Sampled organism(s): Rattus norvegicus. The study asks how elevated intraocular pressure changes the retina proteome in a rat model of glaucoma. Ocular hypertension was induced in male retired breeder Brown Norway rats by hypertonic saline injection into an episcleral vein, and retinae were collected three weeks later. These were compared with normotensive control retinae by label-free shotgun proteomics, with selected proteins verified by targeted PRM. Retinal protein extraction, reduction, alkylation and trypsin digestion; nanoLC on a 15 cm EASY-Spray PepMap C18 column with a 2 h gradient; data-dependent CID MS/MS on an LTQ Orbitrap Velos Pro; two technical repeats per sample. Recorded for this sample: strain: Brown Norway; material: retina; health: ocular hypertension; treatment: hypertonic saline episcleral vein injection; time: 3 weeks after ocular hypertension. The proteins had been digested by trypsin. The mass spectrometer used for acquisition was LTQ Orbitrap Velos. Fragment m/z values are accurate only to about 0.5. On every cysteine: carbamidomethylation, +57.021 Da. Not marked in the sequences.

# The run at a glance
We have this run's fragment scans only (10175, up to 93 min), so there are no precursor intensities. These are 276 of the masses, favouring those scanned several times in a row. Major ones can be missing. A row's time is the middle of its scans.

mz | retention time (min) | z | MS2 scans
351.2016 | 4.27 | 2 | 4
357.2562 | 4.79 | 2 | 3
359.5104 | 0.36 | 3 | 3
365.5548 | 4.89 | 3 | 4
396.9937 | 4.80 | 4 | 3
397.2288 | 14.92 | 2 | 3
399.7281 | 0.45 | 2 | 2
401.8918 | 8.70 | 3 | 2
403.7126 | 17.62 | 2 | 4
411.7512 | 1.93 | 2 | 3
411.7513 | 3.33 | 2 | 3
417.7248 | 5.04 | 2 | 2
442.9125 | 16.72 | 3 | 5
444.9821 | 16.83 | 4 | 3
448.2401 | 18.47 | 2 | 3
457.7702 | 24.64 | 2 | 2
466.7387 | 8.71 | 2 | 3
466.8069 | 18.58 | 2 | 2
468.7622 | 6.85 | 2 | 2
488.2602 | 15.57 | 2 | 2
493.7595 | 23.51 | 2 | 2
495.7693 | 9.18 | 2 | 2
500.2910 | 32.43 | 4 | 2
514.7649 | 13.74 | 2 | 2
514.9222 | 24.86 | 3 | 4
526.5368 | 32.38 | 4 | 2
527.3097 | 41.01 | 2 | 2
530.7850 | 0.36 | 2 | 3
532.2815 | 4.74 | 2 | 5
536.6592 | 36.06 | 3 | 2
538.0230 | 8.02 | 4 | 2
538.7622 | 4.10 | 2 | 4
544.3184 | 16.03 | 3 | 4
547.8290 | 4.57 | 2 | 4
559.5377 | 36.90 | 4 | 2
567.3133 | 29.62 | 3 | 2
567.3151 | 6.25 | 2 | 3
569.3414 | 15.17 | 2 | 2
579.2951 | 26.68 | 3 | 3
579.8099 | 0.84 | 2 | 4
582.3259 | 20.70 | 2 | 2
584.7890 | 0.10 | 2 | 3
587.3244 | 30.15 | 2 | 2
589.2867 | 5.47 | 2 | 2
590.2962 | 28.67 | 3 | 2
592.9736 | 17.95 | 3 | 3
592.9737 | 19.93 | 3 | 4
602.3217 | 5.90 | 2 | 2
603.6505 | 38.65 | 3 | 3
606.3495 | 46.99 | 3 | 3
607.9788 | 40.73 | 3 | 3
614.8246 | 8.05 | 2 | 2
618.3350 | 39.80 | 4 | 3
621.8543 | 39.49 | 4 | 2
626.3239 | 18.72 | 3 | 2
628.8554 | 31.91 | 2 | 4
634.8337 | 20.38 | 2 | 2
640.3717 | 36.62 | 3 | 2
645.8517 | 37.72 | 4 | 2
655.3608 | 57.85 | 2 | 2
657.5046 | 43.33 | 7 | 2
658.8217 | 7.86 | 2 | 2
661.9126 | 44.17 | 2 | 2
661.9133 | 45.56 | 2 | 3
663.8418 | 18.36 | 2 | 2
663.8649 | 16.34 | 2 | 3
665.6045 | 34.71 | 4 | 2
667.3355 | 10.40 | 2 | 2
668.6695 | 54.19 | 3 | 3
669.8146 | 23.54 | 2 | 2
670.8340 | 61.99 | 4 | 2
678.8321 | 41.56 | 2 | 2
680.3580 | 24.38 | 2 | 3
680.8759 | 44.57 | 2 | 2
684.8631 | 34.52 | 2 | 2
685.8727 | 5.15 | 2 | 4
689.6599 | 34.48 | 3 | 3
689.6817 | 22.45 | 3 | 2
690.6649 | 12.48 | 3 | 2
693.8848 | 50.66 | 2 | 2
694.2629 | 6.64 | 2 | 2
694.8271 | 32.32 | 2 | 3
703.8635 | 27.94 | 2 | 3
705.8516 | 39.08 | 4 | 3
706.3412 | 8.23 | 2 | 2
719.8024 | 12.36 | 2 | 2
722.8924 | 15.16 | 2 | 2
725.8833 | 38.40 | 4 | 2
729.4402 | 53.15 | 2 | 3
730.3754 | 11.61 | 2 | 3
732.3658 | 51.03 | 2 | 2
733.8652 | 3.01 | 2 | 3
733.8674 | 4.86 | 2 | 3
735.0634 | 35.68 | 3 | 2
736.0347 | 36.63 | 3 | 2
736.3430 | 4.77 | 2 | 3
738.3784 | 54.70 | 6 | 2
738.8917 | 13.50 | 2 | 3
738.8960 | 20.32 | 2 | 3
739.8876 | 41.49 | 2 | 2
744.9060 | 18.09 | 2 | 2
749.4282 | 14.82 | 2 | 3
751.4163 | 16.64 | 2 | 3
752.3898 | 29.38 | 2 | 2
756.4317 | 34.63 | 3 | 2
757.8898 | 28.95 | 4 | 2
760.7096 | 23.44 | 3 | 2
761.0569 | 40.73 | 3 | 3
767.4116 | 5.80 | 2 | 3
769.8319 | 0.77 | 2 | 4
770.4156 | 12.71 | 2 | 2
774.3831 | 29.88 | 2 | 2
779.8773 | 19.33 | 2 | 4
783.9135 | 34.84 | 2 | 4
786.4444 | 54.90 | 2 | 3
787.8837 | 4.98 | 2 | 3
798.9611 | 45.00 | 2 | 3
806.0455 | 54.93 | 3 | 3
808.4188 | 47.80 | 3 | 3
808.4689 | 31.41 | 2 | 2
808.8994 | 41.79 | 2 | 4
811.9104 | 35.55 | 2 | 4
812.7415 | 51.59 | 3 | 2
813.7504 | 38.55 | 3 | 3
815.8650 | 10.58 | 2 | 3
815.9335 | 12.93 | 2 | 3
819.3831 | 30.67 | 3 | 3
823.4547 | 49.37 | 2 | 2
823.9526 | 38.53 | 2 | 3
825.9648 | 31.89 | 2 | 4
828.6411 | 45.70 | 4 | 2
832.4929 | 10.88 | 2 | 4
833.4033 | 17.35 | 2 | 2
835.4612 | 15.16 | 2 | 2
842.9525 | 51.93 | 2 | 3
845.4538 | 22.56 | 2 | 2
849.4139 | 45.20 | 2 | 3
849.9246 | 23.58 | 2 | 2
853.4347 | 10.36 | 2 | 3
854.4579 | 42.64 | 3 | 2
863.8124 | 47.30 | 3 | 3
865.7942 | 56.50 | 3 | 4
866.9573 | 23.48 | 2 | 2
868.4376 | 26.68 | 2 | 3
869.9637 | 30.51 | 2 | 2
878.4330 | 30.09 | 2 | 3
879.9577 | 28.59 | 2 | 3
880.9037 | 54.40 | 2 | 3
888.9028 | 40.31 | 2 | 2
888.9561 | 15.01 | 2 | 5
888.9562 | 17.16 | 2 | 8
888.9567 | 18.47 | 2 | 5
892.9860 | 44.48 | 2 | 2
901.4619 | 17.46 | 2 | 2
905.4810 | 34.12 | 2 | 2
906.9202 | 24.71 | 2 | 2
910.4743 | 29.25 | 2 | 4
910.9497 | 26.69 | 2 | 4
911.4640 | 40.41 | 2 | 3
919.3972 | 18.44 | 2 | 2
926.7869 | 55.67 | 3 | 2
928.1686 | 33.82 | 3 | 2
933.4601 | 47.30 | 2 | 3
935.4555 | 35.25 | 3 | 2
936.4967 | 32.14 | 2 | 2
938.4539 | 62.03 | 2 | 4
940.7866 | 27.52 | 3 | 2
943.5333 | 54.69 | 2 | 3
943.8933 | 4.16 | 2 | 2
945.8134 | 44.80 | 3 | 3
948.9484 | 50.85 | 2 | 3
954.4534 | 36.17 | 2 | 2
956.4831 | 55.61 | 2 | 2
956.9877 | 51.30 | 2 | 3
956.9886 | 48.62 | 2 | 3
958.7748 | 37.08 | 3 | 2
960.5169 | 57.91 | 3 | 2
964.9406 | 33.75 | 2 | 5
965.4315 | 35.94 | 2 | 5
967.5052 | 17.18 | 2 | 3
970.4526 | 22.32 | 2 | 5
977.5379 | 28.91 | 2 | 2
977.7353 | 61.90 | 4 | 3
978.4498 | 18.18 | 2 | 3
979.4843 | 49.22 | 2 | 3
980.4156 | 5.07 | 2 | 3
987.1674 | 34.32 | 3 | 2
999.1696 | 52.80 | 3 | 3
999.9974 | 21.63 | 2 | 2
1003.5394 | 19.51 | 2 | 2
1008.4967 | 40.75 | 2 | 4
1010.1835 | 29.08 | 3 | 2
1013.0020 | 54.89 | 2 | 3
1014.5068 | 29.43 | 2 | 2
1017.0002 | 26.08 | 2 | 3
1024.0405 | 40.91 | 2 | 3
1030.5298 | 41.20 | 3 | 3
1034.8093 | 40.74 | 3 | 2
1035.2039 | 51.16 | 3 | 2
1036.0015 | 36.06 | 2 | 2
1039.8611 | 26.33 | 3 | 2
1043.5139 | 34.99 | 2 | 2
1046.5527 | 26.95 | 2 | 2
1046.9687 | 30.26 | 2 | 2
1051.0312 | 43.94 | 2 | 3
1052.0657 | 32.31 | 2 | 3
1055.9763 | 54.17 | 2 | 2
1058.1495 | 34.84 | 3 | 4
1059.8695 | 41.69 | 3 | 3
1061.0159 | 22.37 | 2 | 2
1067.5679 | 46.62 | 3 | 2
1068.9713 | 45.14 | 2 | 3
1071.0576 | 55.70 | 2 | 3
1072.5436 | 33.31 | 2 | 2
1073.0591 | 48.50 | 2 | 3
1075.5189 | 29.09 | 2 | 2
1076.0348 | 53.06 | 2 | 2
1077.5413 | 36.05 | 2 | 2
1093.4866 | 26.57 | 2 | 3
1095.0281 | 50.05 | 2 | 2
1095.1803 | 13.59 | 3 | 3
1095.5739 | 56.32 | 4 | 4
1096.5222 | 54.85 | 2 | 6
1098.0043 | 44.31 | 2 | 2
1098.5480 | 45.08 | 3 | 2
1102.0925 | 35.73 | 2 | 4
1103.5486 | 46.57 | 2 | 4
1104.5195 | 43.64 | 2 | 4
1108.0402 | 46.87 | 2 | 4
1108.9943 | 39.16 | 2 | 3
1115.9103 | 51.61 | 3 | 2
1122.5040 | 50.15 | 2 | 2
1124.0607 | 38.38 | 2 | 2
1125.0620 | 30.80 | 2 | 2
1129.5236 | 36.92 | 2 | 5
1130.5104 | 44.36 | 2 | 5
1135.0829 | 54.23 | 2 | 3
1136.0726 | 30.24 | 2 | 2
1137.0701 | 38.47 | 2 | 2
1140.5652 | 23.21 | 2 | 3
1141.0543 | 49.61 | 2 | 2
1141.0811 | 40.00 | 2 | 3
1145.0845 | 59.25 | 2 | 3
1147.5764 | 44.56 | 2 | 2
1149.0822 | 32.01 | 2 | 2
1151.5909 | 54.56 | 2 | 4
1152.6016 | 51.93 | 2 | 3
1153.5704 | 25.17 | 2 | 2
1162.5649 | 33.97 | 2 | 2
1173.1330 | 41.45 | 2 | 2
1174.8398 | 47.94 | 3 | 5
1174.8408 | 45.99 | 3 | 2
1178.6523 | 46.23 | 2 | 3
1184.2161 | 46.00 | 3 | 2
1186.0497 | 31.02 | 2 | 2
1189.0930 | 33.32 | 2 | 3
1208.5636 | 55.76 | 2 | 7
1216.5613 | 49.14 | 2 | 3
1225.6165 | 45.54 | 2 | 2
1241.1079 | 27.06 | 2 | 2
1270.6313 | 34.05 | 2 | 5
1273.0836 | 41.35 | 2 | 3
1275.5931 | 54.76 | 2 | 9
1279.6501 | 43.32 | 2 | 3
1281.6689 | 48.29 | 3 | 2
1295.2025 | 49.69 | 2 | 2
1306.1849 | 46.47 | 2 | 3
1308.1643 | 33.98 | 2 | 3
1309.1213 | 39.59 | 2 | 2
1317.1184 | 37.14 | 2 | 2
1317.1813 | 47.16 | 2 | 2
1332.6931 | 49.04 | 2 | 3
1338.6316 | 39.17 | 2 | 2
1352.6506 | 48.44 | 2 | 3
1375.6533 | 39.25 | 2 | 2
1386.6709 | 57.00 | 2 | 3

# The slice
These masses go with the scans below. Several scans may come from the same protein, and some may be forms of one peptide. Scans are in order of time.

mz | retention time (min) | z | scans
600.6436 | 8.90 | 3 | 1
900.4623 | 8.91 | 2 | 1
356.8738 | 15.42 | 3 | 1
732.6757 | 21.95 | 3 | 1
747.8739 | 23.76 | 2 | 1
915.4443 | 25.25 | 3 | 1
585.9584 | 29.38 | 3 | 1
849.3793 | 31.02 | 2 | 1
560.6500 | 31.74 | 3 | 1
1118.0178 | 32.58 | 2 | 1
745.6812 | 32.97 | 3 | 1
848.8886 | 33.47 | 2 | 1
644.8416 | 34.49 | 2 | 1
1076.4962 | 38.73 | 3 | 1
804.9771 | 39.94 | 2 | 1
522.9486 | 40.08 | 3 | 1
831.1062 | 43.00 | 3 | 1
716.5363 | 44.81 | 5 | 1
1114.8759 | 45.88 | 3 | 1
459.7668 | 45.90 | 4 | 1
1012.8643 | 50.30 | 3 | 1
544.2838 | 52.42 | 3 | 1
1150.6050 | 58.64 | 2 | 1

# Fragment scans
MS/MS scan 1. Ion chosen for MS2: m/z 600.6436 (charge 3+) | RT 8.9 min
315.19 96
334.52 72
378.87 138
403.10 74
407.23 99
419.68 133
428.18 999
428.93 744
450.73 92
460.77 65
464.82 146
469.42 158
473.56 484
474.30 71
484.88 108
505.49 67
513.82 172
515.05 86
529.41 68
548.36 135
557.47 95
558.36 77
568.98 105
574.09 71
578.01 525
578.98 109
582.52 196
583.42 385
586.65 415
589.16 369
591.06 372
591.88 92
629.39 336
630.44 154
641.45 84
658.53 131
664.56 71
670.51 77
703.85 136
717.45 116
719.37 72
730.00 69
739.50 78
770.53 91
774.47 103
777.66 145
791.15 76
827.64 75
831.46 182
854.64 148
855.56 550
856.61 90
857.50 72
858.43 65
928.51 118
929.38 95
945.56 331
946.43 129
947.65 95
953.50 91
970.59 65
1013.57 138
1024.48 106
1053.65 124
Annotation: 473.56 = b10 2+, 513.82 = y10 2+, 586.65 = b12 2+, 591.06 = y12-H2O 2+, 629.39 = y6, 630.44 = y6 M+1, 641.45 = y13-H2O 2+, 774.47 = b8, 831.46 = b9, 855.56 = y8, 856.61 = y8 M+1, 945.56 = b10, 946.43 = b10 M+1
Suggested sequence: KTEAATTAGNPEPNAVTK
Confidence: strong
Other candidates: n/a
From: Microtubule-associated protein (Map4, A0A8I6ART8)

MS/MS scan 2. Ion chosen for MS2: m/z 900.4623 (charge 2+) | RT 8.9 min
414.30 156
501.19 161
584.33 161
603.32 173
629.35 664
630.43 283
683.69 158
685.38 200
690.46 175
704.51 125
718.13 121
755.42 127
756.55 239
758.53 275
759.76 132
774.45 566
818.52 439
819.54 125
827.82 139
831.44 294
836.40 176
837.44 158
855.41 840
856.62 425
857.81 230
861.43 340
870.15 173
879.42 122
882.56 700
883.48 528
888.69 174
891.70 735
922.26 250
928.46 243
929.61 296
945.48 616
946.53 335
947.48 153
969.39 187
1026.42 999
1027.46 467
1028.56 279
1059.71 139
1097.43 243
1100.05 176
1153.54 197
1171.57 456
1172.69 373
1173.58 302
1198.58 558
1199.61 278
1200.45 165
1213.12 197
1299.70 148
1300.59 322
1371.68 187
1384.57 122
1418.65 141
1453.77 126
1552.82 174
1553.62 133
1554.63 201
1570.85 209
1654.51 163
The same neutral mass as scan 1, in a different charge state and at about the same time. Shared peaks include that scan's b8, b9, b10, y6 and y8.
Annotation: 501.19 = b5, 584.33 = b6-H2O, 629.35 = y6, 630.43 = y6 M+1, 685.38 = b7-H2O, 758.53 = y7, 774.45 = b8, 831.44 = b9, 836.40 = y17 2+, 855.41 = y8, 891.70 = prec-H2O 2+, 928.46 = b10-NH3, 945.48 = b10, 946.53 = b10 M+1, 969.39 = y9, 1026.42 = y10, 1027.46 = y10 M+1, 1097.43 = y11, 1153.54 = b12-H2O, 1171.57 = b12, 1172.69 = b12 M+1, 1198.58 = y12, 1199.61 = y12 M+1, 1299.70 = y13, 1453.77 = b15, 1552.82 = b16, 1570.85 = y16
Suggested sequence: KTEAATTAGNPEPNAVTK
Confidence: very strong
Other candidates: n/a
From: Microtubule-associated protein (Map4, A0A8I6ART8)

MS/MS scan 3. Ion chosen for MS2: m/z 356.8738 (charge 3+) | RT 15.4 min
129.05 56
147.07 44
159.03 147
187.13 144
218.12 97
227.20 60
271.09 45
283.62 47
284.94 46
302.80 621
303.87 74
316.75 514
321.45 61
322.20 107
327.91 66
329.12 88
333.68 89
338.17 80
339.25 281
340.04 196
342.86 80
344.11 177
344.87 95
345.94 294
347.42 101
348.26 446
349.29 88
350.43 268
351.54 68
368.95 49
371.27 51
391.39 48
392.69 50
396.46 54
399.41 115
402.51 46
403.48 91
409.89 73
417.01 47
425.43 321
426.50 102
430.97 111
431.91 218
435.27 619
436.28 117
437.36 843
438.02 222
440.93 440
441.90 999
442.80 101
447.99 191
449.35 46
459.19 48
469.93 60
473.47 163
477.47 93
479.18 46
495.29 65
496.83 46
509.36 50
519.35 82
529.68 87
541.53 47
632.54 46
Annotation: 187.13 = y3 2+, 399.41 = b7 2+, 447.99 = b8 2+
Suggested sequence: NARTPRTPR
Confidence: very weak
Other candidates: n/a
From: La ribonucleoprotein 1, translational regulator (Larp1, A0A8I6GJC3), if the peptide is right

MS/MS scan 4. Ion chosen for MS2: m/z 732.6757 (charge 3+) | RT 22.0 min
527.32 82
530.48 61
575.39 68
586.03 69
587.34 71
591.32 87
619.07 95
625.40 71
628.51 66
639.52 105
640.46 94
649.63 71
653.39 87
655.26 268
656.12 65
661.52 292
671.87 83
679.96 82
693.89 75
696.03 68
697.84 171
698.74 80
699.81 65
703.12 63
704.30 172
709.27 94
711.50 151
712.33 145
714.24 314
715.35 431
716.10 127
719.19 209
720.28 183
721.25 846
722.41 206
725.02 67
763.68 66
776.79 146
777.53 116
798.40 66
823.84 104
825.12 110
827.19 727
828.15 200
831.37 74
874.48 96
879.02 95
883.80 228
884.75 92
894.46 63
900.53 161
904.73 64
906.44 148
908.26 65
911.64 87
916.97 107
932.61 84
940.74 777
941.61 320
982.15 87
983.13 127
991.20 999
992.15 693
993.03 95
Annotation: 639.52 = y10 2+, 653.39 = y5, 827.19 = y13 2+, 940.74 = y15 2+, 991.20 = y16 2+
Suggested sequence: SQTNLTNCPFHDQPHLMR
Confidence: strong
Other candidates: n/a
From: Cystatin-C (Cst3, P14841)

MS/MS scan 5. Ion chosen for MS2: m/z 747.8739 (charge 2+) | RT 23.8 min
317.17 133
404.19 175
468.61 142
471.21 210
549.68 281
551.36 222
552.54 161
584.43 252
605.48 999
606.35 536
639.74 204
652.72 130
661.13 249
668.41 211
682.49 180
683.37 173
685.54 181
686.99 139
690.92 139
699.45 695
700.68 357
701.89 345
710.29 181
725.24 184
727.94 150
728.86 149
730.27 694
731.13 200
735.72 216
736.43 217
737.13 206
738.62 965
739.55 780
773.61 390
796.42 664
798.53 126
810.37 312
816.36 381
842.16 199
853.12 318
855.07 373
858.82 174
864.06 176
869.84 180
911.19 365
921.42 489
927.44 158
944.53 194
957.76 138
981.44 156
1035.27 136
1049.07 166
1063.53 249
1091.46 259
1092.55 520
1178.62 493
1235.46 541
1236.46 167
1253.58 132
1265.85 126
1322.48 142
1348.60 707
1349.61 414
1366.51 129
Annotation: 317.17 = y3, 404.19 = y4, 551.36 = y5, 584.43 = b6, 605.48 = y11 2+, 682.49 = y6, 699.45 = b7, 738.62 = prec-H2O 2+, 796.42 = y7, 911.19 = y8, 927.44 = b9-NH3, 944.53 = b9, 1091.46 = b10, 1178.62 = b11, 1235.46 = b12, 1236.46 = b12 M+1, 1348.60 = b13, 1349.61 = b13 M+1
Suggested sequence: GVEAARDNMFSGLK
Confidence: very strong
Other candidates: n/a
From: Glucose-6-phosphate isomerase (Gpi, Q6P6V0)

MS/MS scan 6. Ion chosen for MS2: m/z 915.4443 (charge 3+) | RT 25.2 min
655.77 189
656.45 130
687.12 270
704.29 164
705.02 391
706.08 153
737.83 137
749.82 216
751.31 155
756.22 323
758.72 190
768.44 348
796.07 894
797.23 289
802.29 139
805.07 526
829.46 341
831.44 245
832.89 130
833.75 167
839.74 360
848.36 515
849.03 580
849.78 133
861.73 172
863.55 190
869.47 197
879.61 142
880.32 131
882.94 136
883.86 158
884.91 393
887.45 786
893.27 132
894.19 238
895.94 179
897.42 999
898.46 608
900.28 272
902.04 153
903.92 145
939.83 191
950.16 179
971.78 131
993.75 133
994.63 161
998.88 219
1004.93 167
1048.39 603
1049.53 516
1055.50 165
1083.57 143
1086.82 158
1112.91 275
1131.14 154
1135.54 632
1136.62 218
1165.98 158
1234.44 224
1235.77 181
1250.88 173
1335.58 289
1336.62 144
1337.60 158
Annotation: no ion series assigned
Suggested sequence: no reliable match

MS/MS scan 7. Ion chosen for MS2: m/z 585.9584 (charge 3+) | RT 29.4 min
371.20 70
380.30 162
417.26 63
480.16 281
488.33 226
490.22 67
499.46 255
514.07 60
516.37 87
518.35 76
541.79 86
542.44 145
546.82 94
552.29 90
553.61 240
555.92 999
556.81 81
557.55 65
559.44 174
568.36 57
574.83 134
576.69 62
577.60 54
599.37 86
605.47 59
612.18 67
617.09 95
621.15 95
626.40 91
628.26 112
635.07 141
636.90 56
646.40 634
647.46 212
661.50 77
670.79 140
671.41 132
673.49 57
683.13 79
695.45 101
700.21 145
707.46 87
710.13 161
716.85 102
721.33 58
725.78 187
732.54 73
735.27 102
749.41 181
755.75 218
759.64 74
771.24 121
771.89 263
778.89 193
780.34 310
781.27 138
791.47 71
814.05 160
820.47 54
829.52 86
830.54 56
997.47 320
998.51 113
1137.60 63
Annotation: no ion series assigned
Suggested sequence: unknown

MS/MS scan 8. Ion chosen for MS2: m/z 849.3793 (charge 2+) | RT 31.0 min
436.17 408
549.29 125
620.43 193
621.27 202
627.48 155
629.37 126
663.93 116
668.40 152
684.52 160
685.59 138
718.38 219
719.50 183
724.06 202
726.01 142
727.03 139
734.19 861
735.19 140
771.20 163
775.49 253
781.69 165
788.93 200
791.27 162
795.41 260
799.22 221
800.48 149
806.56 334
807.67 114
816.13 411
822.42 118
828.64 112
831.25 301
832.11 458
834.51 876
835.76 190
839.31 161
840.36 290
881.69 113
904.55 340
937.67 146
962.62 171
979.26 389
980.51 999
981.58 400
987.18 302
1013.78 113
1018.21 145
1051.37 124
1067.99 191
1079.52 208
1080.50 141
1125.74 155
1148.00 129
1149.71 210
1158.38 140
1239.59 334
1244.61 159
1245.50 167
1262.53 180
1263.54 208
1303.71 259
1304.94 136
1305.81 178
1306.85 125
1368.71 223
Annotation: 436.17 = y3, 549.29 = y4, 620.43 = y5 or y10 2+, 718.38 = b6, 734.19 = y12 2+, 840.36 = prec-H2O 2+, 980.51 = y8, 981.58 = y8 M+1, 1079.52 = y9, 1080.50 = y9 M+1, 1239.59 = y10, 1244.61 = b11-H2O, 1245.50 = b11-NH3, 1262.53 = b11, 1368.71 = y11
Suggested sequence: MVVECVMNN[Deamidated]AICTR
Confidence: moderate
Other candidates: MVVECVMN[Deamidated]NAICTR (very weak)
Too few site-determining ions to place the modification firmly.
From: Fatty acid-binding protein 5 (Fabp5, P55053)

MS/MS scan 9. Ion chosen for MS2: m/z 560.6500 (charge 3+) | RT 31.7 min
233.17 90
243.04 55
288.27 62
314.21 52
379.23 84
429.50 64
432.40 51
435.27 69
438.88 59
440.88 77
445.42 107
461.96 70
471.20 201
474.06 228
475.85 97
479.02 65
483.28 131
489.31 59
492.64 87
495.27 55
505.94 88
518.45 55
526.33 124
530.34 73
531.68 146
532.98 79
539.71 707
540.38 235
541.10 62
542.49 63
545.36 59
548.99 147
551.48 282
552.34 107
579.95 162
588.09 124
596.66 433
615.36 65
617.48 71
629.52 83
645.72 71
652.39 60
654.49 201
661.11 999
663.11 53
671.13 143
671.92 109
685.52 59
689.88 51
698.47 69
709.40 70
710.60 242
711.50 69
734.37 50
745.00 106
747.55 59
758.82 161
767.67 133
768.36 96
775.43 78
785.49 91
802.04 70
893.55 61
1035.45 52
Annotation: no ion series assigned
Suggested sequence: unassigned

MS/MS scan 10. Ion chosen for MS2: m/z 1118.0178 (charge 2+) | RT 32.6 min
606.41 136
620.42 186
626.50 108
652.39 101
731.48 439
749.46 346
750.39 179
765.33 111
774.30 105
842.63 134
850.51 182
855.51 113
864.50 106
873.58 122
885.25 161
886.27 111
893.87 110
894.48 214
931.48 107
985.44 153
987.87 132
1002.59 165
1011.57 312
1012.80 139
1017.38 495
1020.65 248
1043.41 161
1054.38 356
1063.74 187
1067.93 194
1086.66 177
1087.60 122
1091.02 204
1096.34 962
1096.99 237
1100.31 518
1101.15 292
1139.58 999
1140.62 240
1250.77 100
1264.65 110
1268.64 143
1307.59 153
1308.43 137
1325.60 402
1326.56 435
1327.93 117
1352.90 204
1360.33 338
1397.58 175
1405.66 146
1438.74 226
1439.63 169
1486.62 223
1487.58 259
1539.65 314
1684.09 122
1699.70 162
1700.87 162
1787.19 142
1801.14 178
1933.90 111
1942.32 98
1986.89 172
Annotation: 620.42 = y6, 731.48 = y7-H2O, 749.46 = y7, 750.39 = y7 M+1, 864.50 = y8, 893.87 = y16 2+, 1002.59 = b18 2+, 1011.57 = y9, 1017.38 = y18 2+, 1096.34 = b10, 1139.58 = y10, 1140.62 = y10 M+1, 1268.64 = y11, 1307.59 = y12-H2O, 1308.43 = y12-H2O M+1, 1325.60 = y12, 1438.74 = y13, 1439.63 = y13 M+1, 1486.62 = b13, 1487.58 = b13 M+1, 1539.65 = y14, 1699.70 = y15 or b15-NH3, 1933.90 = y17, 1986.89 = b18-NH3
Suggested sequence: TTVFSCTLGEKFDETTADGR
Confidence: very strong
Other candidates: n/a
From: Fatty acid-binding protein 5 (Fabp5, P55053)

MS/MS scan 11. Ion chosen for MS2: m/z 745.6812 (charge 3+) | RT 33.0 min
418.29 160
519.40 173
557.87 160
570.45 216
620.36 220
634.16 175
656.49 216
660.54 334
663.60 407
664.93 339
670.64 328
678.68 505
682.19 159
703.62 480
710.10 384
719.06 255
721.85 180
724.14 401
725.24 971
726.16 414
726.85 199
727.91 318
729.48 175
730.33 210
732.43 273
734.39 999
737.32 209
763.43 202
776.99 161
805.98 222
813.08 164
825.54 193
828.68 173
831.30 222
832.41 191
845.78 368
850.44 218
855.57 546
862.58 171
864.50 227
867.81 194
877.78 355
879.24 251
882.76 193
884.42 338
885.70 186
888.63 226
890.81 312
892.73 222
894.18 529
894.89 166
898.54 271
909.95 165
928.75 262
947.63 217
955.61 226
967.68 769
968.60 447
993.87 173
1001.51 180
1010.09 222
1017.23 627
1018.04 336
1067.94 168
The same neutral mass as scan 10, at another charge and at about the same time. The peaks in common include scan 10's y6, y8, y16 2+ and y18 2+.
Annotation: 418.29 = y4, 519.40 = y5, 570.45 = y10 2+, 620.36 = y6, 663.60 = y12 2+, 678.68 = y18 3+, 864.50 = y8, 894.18 = y16 2+, 967.68 = y17 2+, 1017.23 = y18 2+
Suggested sequence: TTVFSCTLGEKFDETTADGR
Confidence: very strong
Other candidates: n/a
From: Fatty acid-binding protein 5 (Fabp5, P55053)

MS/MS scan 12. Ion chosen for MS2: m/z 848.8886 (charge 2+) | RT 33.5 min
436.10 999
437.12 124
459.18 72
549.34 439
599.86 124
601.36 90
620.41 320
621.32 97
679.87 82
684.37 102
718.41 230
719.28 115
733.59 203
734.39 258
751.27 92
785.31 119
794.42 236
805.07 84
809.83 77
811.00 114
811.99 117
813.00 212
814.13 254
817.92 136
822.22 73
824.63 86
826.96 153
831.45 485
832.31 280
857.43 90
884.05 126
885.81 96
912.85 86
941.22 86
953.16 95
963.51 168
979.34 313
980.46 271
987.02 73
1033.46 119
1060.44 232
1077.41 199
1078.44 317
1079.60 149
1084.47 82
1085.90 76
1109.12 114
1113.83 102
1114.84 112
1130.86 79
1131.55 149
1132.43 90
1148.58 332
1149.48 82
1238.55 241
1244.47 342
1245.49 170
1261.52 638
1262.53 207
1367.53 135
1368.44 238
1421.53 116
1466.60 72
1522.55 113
Annotation: 436.10 = y3, 437.12 = y3 M+1, 459.18 = b4, 549.34 = y4, 601.36 = b5-H2O, 620.41 = y5, 621.32 = y5 M+1, 684.37 = y11 2+, 718.41 = b6, 719.28 = b6 M+1, 734.39 = y6, 831.45 = b7-H2O or y7-NH3, 963.51 = b8, 979.34 = y8, 1060.44 = b9-NH3 or y9-H2O, 1077.41 = b9, 1078.44 = y9, 1079.60 = y9 M+1, 1131.55 = b10-NH3, 1132.43 = b10-NH3 M+1, 1148.58 = b10, 1149.48 = b10 M+1, 1238.55 = y10, 1244.47 = b11-NH3, 1245.49 = b11-NH3 M+1, 1261.52 = b11, 1262.53 = b11 M+1, 1367.53 = y11, 1421.53 = b12, 1466.60 = y12, 1522.55 = b13
Suggested sequence: MVVECVMNNAICTR
Confidence: very strong
Other candidates: n/a
From: Fatty acid-binding protein 5 (Fabp5, P55053)

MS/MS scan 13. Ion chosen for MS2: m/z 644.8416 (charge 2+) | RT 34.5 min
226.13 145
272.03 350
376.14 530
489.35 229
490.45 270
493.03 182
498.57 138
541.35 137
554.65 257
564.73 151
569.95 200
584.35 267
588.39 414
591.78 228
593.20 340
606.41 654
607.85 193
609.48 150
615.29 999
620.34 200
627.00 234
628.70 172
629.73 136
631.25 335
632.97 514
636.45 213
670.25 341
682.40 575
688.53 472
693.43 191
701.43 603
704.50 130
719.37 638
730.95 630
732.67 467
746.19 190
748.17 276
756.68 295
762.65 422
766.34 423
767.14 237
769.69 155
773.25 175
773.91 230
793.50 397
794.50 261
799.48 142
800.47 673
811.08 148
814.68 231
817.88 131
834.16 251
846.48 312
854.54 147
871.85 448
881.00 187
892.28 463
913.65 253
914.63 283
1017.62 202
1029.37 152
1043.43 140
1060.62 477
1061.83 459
Annotation: 272.03 = b3, 376.14 = y4, 489.35 = y5, 584.35 = y6-H2O, 588.39 = b6, 701.43 = y7, 799.48 = y8-NH3, 800.47 = b8, 1017.62 = y10
Suggested sequence: GDVSNDVLLTGAK
Confidence: strong
Other candidates: n/a
From: Gliomedin (Gldn, Q80WL1)

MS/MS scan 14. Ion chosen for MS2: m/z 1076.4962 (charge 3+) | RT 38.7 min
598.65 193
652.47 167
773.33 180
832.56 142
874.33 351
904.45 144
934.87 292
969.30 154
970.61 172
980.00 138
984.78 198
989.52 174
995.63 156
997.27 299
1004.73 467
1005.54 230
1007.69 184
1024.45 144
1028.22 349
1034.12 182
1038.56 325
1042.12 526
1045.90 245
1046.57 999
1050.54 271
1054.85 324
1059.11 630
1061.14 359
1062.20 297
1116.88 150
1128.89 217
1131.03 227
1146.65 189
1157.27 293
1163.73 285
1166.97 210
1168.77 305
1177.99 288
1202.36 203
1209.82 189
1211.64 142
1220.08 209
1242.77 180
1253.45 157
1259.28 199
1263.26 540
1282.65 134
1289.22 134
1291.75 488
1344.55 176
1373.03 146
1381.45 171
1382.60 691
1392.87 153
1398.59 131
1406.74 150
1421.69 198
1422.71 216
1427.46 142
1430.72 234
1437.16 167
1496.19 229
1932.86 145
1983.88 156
Annotation: 773.33 = y6, 832.56 = b7, 874.33 = y7, 934.87 = b16 2+, 989.52 = y8, 1042.12 = b18 2+, 1046.57 = y9, 1168.77 = b21-H2O 2+, 1177.99 = b21 2+, 1253.45 = b10, 1263.26 = y22 2+, 1282.65 = a11, 1344.55 = y23 2+, 1381.45 = b25 2+, 1983.88 = b17
Suggested sequence: AIKQVYEEEYGSNLEDDVVGDTSGYYQR
Confidence: strong
Other candidates: n/a
From: a variant or close relative of Annexin A5 (Anxa5, P14668)

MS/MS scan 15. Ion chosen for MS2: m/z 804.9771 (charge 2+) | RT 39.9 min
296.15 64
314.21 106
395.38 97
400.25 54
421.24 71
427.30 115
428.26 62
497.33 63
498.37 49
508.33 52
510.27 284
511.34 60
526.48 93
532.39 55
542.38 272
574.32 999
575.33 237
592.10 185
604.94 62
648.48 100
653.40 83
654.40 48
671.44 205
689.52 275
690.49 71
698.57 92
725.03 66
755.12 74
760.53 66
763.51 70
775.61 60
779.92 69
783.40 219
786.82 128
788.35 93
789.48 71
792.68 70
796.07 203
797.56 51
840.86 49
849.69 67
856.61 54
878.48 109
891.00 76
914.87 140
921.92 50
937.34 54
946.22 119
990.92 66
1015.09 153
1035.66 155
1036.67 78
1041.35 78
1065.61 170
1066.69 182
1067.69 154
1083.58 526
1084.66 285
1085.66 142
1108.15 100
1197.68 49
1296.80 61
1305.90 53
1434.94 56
Annotation: no ion series assigned
Suggested sequence: not identified

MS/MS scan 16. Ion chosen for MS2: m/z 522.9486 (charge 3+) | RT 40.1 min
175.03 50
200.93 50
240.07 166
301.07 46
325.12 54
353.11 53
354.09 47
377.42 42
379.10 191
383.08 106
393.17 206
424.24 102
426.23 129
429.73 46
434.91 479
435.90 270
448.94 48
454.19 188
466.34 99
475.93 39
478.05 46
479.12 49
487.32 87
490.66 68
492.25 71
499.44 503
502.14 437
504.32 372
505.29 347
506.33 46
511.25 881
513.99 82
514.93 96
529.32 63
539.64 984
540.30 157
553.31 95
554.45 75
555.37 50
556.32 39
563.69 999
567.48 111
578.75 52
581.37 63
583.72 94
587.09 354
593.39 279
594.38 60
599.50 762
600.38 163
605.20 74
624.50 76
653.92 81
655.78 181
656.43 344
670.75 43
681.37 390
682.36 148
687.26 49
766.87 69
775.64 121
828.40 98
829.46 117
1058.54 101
Annotation: 175.03 = y1, 240.07 = b2-NH3, 379.10 = y3, 434.91 = y7 2+, 492.25 = y4, 499.44 = y8 2+, 529.32 = b9-H2O 2+, 553.31 = b5-NH3, 563.69 = y9 2+, 593.39 = y5, 594.38 = y5 M+1, 599.50 = y10 2+, 655.78 = y11 2+, 828.40 = b7-H2O
Suggested sequence: QQIAEEFKTLFGR
Confidence: very strong
Other candidates: n/a
From: Annexin A5 (Anxa5, P14668)

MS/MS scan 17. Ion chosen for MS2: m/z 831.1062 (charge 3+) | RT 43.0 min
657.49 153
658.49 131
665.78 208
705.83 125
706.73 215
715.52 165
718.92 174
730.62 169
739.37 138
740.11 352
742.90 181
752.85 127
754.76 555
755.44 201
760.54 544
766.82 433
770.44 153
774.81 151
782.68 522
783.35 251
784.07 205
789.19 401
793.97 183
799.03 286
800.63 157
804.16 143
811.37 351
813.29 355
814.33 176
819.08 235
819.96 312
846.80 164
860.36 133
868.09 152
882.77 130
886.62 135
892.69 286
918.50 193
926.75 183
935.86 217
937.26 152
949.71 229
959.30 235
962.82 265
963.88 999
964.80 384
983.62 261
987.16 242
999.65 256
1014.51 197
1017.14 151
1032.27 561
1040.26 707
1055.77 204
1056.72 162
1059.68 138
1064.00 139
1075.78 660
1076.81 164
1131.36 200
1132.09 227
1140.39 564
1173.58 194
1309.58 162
Annotation: 657.49 = y6, 718.92 = b12 2+, 739.37 = y13 2+ or y7-NH3, 760.54 = y20 3+, 770.44 = b7, 782.68 = b21 3+, 783.35 = b13 2+, 813.29 = y8, 814.33 = y8 M+1, 926.75 = y9, 963.88 = y17 2+, 1014.51 = b9, 1032.27 = y18 2+, 1055.77 = y10, 1056.72 = y10 M+1, 1075.78 = y19 2+, 1140.39 = y20 2+
Suggested sequence: LVESHGFEDYMKELGVGLALRK
Confidence: very strong
Other candidates: n/a
From: Fatty acid-binding protein 5 (Fabp5, P55053)

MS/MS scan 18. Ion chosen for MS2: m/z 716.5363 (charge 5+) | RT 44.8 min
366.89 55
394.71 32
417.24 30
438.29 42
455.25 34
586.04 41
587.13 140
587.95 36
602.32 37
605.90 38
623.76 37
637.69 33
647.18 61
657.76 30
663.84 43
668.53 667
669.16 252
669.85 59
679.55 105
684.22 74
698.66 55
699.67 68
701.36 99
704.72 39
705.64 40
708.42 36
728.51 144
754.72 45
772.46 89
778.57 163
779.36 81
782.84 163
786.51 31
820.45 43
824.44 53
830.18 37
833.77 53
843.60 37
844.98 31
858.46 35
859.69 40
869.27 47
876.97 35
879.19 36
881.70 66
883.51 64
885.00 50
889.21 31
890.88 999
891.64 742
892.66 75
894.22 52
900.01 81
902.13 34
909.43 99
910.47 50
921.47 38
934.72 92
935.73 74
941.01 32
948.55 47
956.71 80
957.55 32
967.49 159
Annotation: 708.42 = y6, 883.51 = b8, 921.47 = y9
Suggested sequence: ELEVPDEAESAEAGAVTAEAAWSAESGAAAGM[Oxidation]TQKK
Confidence: weak
Other candidates: n/a
From: Phosphatidylinositol 4-phosphate 5-kinase type-1 gamma (Pip5k1c, Q5I6B8), if the peptide is right

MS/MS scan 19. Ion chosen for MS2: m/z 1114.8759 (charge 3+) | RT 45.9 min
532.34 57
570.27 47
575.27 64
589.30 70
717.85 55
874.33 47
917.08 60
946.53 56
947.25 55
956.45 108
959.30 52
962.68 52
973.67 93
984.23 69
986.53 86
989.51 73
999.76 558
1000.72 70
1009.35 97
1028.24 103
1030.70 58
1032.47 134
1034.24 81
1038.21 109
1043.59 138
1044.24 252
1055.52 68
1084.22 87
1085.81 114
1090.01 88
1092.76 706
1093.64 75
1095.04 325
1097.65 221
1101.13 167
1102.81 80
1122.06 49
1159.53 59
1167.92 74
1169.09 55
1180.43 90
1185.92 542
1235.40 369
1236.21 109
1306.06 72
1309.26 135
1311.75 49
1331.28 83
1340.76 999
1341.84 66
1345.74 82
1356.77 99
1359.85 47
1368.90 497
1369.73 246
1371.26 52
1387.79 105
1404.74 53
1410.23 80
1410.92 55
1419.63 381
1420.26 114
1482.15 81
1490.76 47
Annotation: 570.27 = y5, 589.30 = b5-H2O, 874.33 = b8, 956.45 = b9-NH3, 973.67 = b9, 999.76 = y18 2+, 1043.59 = y28 3+, 1092.76 = y20 2+, 1159.53 = b10, 1185.92 = y21 2+, 1235.40 = y22 2+, 1345.74 = b12, 1359.85 = y25-H2O 2+, 1368.90 = y25 2+, 1410.23 = y26-H2O 2+, 1419.63 = y26 2+
Suggested sequence: VDYQTGPIVWGEPGTN[Deamidated]GQHAFYQLIHQGTK
Confidence: moderate
Other candidates: VDYQTGPIVWGEPGTNGQ[Deamidated]HAFYQLIHQGTK (very weak)
Too few site-determining ions to place the modification firmly.
From: Glucose-6-phosphate isomerase (Gpi, Q6P6V0), if the peptide is right

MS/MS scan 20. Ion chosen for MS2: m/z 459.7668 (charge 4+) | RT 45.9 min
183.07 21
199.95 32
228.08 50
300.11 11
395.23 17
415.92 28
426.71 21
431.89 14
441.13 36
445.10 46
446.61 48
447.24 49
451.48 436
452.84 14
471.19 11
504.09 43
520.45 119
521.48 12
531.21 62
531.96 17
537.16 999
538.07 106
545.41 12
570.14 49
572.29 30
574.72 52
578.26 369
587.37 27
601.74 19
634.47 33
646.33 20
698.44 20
Annotation: 228.08 = b2, 441.13 = b4, 504.09 = y13 3+, 520.45 = y9 2+, 537.16 = y14 3+, 570.14 = y10 2+, 634.47 = y11 2+
Suggested sequence: NLVNKEVLHMLVDLAK
Confidence: very strong
Other candidates: n/a
From: Glucose-6-phosphate isomerase (Gpi, Q6P6V0)

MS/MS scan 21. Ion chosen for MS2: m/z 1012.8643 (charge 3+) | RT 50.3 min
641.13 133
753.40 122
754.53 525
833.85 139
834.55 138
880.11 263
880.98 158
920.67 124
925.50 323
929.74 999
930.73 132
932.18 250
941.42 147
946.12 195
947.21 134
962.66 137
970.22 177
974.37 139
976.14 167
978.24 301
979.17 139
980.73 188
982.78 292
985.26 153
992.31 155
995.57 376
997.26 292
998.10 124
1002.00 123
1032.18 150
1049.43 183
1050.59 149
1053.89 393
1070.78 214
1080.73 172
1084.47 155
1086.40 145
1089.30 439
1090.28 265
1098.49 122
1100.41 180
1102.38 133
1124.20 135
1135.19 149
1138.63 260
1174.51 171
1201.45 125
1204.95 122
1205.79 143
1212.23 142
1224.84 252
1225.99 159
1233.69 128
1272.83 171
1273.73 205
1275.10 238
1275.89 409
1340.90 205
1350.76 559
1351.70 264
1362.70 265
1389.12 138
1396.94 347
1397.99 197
Annotation: 880.11 = y15 2+, 941.42 = y8, 992.31 = b18 2+, 997.26 = y17 2+, 1053.89 = y18 2+, 1089.30 = y19 2+, 1138.63 = y20 2+, 1174.51 = y21 2+, 1224.84 = y22 2+, 1275.10 = y23 2+, 1396.94 = y25 2+
Suggested sequence: LMNETTAVALAYGIYKQDLPSLDEKPR
Confidence: strong
Other candidates: n/a
From: Heat shock 70 kDa protein 4L (Hspa4l, F7F2F3)

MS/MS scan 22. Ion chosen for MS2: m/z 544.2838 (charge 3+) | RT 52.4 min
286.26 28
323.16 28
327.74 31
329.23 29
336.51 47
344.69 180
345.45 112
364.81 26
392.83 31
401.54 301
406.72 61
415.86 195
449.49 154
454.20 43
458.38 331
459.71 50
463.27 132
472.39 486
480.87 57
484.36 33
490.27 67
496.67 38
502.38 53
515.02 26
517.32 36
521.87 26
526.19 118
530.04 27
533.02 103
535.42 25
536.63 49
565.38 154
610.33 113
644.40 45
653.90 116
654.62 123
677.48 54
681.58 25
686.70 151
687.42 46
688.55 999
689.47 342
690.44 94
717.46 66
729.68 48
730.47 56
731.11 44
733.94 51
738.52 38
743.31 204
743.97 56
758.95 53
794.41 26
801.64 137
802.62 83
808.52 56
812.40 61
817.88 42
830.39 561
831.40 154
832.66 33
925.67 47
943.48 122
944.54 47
Annotation: 329.23 = b4-NH3, 344.69 = b7 2+, 401.54 = b8 2+, 415.86 = y7 2+, 458.38 = y12 3+ or b13 3+, 472.39 = y8 2+, 535.42 = y4, 686.70 = b13 2+, 688.55 = b7, 689.47 = b7 M+1, 730.47 = y13 2+, 743.31 = b14 2+, 758.95 = y14 2+, 801.64 = b8, 802.62 = b8 M+1, 830.39 = y7, 831.40 = y7 M+1, 943.48 = y8, 944.54 = y8 M+1
Suggested sequence: NGSSEGRITHGFQLK
Confidence: strong
Other candidates: n/a
From: poly(A)-specific ribonuclease (Cnot6l, A0A8I6AL98)

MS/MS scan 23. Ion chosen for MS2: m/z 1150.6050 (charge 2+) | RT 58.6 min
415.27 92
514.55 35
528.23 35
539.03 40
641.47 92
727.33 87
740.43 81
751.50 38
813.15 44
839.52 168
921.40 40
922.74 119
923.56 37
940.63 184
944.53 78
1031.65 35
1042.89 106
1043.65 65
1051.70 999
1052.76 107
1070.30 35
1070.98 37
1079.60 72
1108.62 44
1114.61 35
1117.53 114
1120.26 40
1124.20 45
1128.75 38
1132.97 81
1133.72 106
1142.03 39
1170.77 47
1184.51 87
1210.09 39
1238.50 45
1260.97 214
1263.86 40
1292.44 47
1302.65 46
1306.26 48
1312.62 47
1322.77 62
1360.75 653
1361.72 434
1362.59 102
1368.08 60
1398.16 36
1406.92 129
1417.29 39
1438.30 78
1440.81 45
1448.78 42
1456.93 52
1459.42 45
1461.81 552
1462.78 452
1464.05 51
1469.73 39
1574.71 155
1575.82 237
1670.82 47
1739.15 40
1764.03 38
Annotation: 415.27 = y4-NH3, 839.52 = b8, 940.63 = b9, 1051.70 = y19 2+, 1133.72 = b11-H2O, 1360.75 = y12, 1361.72 = y12 M+1, 1461.81 = y13, 1462.78 = y13 M+1, 1574.71 = y14
Suggested sequence: VVPMADIITPNQFEAELLSGR
Confidence: strong
Other candidates: n/a
From: Pyridoxal kinase (Pdxk, O35331)

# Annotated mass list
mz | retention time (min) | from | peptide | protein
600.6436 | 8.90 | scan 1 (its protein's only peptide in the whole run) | KTEAATTAGNPEPNAVTK | Map4 (rests on one peptide)
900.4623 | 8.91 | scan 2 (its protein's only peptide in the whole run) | KTEAATTAGNPEPNAVTK | Map4 (rests on one peptide)
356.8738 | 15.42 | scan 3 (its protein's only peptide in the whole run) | NARTPRTPR (only a guess) | Larp1, if the peptide is right (rests on one peptide)
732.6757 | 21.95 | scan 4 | SQTNLTNCPFHDQPHLMR | Cst3
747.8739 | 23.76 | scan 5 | GVEAARDNMFSGLK | Gpi
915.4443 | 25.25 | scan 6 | unknown | -
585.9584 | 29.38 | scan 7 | unknown | -
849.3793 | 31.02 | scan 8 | MVVECVMNN[Deamidated]AICTR (site uncertain) | Fabp5
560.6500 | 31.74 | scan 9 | unknown | -
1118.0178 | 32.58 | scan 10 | TTVFSCTLGEKFDETTADGR | Fabp5
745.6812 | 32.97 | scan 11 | TTVFSCTLGEKFDETTADGR | Fabp5
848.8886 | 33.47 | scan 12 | MVVECVMNNAICTR | Fabp5
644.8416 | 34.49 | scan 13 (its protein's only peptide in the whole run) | GDVSNDVLLTGAK | Gldn (rests on one peptide)
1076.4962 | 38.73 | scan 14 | AIKQVYEEEYGSNLEDDVVGDTSGYYQR | a variant or close relative of Anxa5
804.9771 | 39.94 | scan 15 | unknown | -
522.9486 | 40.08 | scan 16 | QQIAEEFKTLFGR | Anxa5
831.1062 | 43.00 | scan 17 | LVESHGFEDYMKELGVGLALRK | Fabp5
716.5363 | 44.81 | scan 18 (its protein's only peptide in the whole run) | ELEVPDEAESAEAGAVTAEAAWSAESGAAAGM[Oxidation]TQKK (uncertain) | Pip5k1c, if the peptide is right (rests on one peptide)
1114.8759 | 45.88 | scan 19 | VDYQTGPIVWGEPGTN[Deamidated]GQHAFYQLIHQGTK (uncertain) | Gpi, if the peptide is right
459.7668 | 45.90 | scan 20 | NLVNKEVLHMLVDLAK | Gpi
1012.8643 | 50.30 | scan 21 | LMNETTAVALAYGIYKQDLPSLDEKPR | Hspa4l
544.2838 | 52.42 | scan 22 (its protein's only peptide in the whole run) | NGSSEGRITHGFQLK | Cnot6l (rests on one peptide)
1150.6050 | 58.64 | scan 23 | VVPMADIITPNQFEAELLSGR | Pdxk

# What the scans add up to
- Scans 5 and 20: 2 peptides of Glucose-6-phosphate isomerase (Gpi, Q6P6V0). These scans cover residues 58-73 and 76-89 of its 558 residues. Scan 19 may belong here too.
- Scans 8, 10, 11, 12 and 17: 3 peptides of Fatty acid-binding protein 5 (Fabp5, P55053). These scans cover residues 13-34, 62-81 and 116-129 of its 135 residues.
- Scans 14 and 16: 2 peptides of Annexin A5 (Anxa5, P14668) or of its close relatives.